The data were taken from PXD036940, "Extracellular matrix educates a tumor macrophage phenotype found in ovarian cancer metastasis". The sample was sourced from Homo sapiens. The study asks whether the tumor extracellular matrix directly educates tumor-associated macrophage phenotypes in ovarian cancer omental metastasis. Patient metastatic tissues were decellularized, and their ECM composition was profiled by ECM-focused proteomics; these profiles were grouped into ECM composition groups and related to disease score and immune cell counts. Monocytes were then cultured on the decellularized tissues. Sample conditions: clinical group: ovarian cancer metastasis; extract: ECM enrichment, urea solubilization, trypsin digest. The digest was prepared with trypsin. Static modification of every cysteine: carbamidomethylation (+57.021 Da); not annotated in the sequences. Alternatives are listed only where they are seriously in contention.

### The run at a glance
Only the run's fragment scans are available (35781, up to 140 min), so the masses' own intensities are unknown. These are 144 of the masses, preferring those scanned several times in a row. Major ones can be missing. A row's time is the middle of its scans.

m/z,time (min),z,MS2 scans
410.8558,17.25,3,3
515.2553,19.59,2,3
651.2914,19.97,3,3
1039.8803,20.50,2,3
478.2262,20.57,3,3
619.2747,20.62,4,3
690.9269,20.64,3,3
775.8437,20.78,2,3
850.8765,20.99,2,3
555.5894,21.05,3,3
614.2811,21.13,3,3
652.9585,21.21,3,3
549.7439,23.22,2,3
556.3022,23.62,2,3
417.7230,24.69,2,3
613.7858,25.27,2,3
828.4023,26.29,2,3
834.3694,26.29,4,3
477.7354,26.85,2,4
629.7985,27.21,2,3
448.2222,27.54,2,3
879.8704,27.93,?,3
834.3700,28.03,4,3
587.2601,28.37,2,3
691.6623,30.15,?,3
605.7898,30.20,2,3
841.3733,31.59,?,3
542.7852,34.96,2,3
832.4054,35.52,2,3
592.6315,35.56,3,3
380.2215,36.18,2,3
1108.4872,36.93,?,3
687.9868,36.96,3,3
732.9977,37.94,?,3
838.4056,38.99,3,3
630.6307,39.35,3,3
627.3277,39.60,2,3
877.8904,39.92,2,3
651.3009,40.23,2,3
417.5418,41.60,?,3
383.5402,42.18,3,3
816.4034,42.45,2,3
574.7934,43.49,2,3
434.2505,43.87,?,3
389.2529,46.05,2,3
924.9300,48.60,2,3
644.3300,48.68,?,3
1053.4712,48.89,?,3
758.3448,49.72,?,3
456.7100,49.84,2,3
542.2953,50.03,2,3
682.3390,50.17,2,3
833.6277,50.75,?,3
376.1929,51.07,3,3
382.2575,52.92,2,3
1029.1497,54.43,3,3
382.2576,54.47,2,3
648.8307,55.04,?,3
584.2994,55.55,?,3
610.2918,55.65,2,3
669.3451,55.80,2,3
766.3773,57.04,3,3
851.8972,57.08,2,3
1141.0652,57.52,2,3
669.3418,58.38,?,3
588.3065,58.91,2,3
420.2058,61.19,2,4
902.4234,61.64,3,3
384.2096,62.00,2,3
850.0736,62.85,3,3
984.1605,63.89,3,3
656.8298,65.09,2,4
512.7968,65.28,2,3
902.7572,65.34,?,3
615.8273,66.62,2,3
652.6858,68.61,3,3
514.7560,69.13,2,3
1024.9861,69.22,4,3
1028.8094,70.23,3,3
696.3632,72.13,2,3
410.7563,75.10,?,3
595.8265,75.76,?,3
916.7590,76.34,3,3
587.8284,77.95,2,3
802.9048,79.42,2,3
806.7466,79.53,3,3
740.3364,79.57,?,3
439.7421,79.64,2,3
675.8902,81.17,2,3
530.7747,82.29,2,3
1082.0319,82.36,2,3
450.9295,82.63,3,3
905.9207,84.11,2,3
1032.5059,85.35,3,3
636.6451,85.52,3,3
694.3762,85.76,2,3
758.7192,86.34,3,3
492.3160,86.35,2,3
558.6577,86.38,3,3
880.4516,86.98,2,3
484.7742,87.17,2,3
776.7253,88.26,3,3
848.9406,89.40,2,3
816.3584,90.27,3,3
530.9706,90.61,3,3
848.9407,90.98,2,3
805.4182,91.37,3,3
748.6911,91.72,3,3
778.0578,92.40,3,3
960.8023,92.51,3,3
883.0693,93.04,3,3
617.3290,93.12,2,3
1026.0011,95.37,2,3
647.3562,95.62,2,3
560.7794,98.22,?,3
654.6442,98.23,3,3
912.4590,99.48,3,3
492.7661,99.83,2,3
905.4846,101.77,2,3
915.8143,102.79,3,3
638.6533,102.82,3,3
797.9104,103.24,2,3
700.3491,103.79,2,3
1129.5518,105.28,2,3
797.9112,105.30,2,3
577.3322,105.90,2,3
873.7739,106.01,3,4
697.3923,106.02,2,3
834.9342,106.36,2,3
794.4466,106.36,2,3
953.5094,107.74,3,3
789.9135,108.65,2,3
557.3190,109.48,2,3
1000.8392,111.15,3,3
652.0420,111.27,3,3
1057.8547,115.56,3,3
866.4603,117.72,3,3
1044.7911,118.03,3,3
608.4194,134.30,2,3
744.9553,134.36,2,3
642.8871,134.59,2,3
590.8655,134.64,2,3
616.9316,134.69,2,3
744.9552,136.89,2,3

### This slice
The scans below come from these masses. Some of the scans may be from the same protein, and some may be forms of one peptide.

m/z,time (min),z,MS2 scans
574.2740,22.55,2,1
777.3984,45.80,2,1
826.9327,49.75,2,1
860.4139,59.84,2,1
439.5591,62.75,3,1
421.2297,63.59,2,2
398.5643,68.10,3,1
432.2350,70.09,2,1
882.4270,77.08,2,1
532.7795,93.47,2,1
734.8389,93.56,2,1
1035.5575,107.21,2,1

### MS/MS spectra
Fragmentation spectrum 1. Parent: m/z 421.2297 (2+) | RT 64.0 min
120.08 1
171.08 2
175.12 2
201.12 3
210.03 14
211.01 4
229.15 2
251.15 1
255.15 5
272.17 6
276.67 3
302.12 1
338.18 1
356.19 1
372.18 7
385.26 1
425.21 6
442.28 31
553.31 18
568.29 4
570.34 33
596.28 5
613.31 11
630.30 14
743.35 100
Peaks accounted for:
229.15  y2 +PL
385.26  y3 +R
570.34  y5 +QG
613.31  b6
553.31  y5-NH3
596.28  b6-NH3
Match: SSPQGRPL
Conf.: 98%

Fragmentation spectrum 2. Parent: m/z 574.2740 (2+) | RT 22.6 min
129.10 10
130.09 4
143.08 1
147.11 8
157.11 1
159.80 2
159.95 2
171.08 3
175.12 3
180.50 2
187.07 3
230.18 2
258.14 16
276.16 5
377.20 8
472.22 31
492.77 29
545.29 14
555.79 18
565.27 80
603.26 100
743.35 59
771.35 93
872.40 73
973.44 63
Peaks accounted for:
147.11  y1 +K
276.16  y2 +E
377.20  y3 +T
545.29  y5 +PA
472.22  b4
603.26  b5 +M
771.35  b7 +PA
872.40  b8 +T
129.10  y1-H2O
130.09  y1-NH3
258.14  y2-H2O
973.44  y9-H2O
743.35  a7
565.27  parent-H2O++
187.07  internal-DA
Match: RDAEMPATEK
Conf.: 99%

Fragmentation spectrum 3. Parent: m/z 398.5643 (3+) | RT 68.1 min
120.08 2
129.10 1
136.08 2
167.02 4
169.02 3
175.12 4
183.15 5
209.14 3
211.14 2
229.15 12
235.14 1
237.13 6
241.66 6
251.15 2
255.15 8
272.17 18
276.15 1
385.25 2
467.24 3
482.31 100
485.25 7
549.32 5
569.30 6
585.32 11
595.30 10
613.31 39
Peaks accounted for:
175.12  y1 +R
272.17  y2 +P
385.25  y3 +I
482.31  y4 +P
241.66  y4++
237.13  b2 +HV
485.25  b4 +TF
613.31  b6 +AG
255.15  y2-NH3
467.24  b4-H2O
595.30  b6-H2O
209.14  a2
585.32  a6
183.15  internal-PI-CO
211.14  internal-PI
120.08  imm(F)
Match: HVTFAGVPIPR
Conf.: 99%

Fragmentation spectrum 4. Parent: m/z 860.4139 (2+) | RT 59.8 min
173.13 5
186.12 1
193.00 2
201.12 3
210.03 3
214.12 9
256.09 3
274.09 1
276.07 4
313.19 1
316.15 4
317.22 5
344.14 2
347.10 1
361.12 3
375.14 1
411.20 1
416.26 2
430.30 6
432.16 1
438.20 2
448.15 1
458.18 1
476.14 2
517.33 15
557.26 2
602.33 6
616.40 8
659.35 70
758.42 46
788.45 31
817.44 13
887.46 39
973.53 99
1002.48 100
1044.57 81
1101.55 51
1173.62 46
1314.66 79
Peaks accounted for:
317.22  y3 +GIK
430.30  y4 +I
517.33  y5 +S
616.40  y6 +V
788.45  y8 +GD
973.53  y10 +GQ
1044.57  y11 +A
1173.62  y12 +E
201.12  b2 +TV
316.15  b3 +D
173.13  a2
276.07  internal-DC
347.10  internal-DCA
361.12  internal-CAE
476.14  internal-DCAE
Match: TVDCAEAGQGDVSIGIK
Conf.: 99%

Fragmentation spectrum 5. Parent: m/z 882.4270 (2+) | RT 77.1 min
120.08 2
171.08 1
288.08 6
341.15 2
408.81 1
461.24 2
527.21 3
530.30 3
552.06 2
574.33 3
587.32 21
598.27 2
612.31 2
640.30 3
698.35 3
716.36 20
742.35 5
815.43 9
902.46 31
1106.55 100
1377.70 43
Peaks accounted for:
530.30  y5
587.32  y6 +G
716.36  y7 +E
815.43  y8 +V
902.46  y9 +S
1106.55  y11 +GF
1377.70  y14 +GTL
288.08  b3 +GDD
698.35  y7-H2O
527.21  b6-H2O
640.30  b7-H2O
120.08  imm(F)
Match: GDDVGTLGFSVEGPSQAK
Conf.: 90%

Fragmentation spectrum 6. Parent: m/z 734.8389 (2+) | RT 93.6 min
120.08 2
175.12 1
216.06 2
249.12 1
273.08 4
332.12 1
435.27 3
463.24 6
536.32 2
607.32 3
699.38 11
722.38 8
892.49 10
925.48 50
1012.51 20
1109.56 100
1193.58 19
Peaks accounted for:
175.12  y1 +R
435.27  y3 +LF
536.32  y4 +T
699.38  y5 +Y
925.48  y7 +PE
463.24  y7++
1012.51  y8 +S
1109.56  y9 +P
216.06  b2 +[Carbamyl]-GD
273.08  b3 +G
120.08  imm(F)
Match: [Carbamyl]-GDGSPSPEYTLFR
Conf.: 85%

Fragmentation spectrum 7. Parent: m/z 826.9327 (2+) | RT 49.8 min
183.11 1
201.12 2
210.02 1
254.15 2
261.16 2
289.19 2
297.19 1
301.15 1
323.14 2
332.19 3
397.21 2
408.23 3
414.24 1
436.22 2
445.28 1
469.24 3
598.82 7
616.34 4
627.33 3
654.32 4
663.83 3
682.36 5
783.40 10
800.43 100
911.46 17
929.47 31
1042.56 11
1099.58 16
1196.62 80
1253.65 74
Peaks accounted for:
261.16  y2 +NK
332.19  y3 +A
445.28  y4 +I
616.34  y6 +GN
800.43  y8 +PS
929.47  y9 +E
1042.56  y10 +L
1099.58  y11 +G
1196.62  y12 +P
598.82  y12++
1253.65  y13 +G
627.33  y13++
201.12  b2 +VT
783.40  y8-NH3
911.46  y9-H2O
682.36  y14-H2O++
183.11  b2-H2O
254.15  b3-H2O
301.15  internal-TAQ
397.21  internal-PGLE
469.24  internal-PSGNI
Match: VTAQGPGLEPSGNIANK
Conf.: 99%

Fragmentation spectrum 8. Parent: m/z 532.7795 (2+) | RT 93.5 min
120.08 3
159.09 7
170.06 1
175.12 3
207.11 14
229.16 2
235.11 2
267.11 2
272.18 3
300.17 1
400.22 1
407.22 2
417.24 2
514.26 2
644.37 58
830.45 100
Peaks accounted for:
175.12  y1 +R
417.24  y3 +LE
644.37  y5 +LN
830.45  y6 +W
235.11  b2 +SF
400.22  y3-NH3
514.26  y4-NH3
407.22  y6-NH3++
207.11  a2
272.18  internal-WL-CO
300.17  internal-WL
120.08  imm(F)
159.09  imm(W)
Match: SFWLNLER
Conf.: 98%

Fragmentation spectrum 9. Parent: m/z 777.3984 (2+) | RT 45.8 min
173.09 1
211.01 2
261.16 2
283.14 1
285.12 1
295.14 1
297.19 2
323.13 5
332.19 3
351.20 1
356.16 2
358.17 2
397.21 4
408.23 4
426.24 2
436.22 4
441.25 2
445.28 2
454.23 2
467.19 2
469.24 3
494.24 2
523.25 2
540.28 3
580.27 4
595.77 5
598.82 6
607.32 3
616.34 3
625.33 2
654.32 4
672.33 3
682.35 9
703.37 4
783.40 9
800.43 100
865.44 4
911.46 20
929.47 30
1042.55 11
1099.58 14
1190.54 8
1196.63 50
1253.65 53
Against scan 7, this peptide measures about 99.07 Da lighter. Shared peaks include scan 7's y6, y8, y9, y10, y11, y12, y12++ and y13.
Peaks accounted for:
261.16  y2 +NK
332.19  y3 +A
445.28  y4 +I
616.34  y6 +GN
703.37  y7 +S
800.43  y8 +P
929.47  y9 +E
1042.55  y10 +L
1099.58  y11 +G
1196.63  y12 +P
598.82  y12++
1253.65  y13 +G
173.09  b2 +TA
358.17  b4 +QG
625.33  b7 +PGL
783.40  y8-NH3
911.46  y9-H2O
682.35  y14-H2O++
283.14  b3-H2O
494.24  b6-H2O
607.32  b7-H2O
356.16  internal-PSGN
397.21  internal-PGLE
469.24  internal-PSGNI
540.28  internal-PSGNIA
Match: TAQGPGLEPSGNIANK
Conf.: 99%

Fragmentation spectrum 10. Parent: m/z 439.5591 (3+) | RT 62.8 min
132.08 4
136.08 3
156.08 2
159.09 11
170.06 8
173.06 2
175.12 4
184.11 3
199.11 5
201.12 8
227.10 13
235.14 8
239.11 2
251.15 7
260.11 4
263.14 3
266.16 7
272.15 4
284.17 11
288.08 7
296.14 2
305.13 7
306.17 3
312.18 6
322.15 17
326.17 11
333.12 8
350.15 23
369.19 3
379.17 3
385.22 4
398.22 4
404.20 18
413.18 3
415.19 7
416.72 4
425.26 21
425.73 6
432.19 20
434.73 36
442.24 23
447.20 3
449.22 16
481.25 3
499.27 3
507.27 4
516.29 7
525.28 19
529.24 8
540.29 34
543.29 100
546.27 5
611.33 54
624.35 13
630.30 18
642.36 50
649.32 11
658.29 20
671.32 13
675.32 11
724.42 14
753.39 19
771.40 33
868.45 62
Peaks accounted for:
284.17  y2 +HK
385.22  y3 +T
442.24  y4 +G
543.29  y5 +T
272.15  y5++
642.36  y6 +V
771.40  y7 +E
868.45  y8 +P
434.73  y8++
350.15  b2 +WY
449.22  b3 +V
546.27  b4 +P
675.32  b5 +E
266.16  y2-H2O
525.28  y5-H2O
263.14  y5-H2O++
624.35  y6-H2O
753.39  y7-H2O
425.73  y8-H2O++
322.15  a2
199.11  internal-PE-CO
201.12  internal-VT
227.10  internal-PE
239.11  internal-TH
296.14  internal-GTH
326.17  internal-VPE
136.08  imm(Y)
159.09  imm(W)
Match: WYVPEVTGTHK
Conf.: 99%

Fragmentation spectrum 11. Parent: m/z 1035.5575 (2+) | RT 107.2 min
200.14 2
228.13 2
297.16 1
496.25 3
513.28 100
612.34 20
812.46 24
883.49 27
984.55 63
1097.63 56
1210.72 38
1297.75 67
Peaks accounted for:
513.28  y5
612.34  y6 +V
812.46  y8 +TV
883.49  y9 +A
984.55  y10 +T
1097.63  y11 +L
1210.72  y12 +L
1297.75  y13 +S
228.13  b2 +NI
496.25  y5-NH3
297.16  b3-H2O
200.14  a2
Match: NISETDLSLLTATVVPPSGR
Conf.: 90%

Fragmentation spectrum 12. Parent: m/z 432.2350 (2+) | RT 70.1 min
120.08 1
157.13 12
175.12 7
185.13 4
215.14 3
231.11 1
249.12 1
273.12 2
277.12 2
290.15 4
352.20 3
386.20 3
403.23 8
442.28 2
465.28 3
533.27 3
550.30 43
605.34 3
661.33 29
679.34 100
Peaks accounted for:
175.12  y1 +R
290.15  y2 +D
403.23  y3 +L
550.30  y4 +F
679.34  y5 +E
185.13  b2 +AL
273.12  y2-NH3
386.20  y3-NH3
533.27  y4-NH3
661.33  y5-H2O
157.13  a2
249.12  internal-EF-CO
277.12  internal-EF
120.08  imm(F)
Match: ALEFLDR
Conf.: 99%

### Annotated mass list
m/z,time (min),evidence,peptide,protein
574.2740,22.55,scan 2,RDAEMPATEK,FLNA
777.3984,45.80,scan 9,TAQGPGLEPSGNIANK,FLNA
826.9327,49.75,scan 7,VTAQGPGLEPSGNIANK,FLNA
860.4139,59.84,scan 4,TVDCAEAGQGDVSIGIK,FLNA
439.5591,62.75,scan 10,WYVPEVTGTHK,FLNA
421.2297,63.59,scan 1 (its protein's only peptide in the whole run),SSPQGRPL,CCDC168 (rests on one peptide)
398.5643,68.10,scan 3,HVTFAGVPIPR,FLNA
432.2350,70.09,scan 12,ALEFLDR,FLNA (or a close relative)
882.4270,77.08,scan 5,GDDVGTLGFSVEGPSQAK,FLNA
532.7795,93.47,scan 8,SFWLNLER,DYNC1H1
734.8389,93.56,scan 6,[Carbamyl]-GDGSPSPEYTLFR,BCAM
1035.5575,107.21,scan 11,NISETDLSLLTATVVPPSGR,FLNA

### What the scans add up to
- Scans 2, 3, 4, 5, 7, 9, 10, 11 and 12: 9 peptides of Filamin-A (FLNA, P21333). These scans cover residues 24-33, 110-116, 345-355, 384-400, 457-467, 603-620, 793-809 and 1974-1993 of its 2647 residues. 1 of the peptides could also come from a close relative.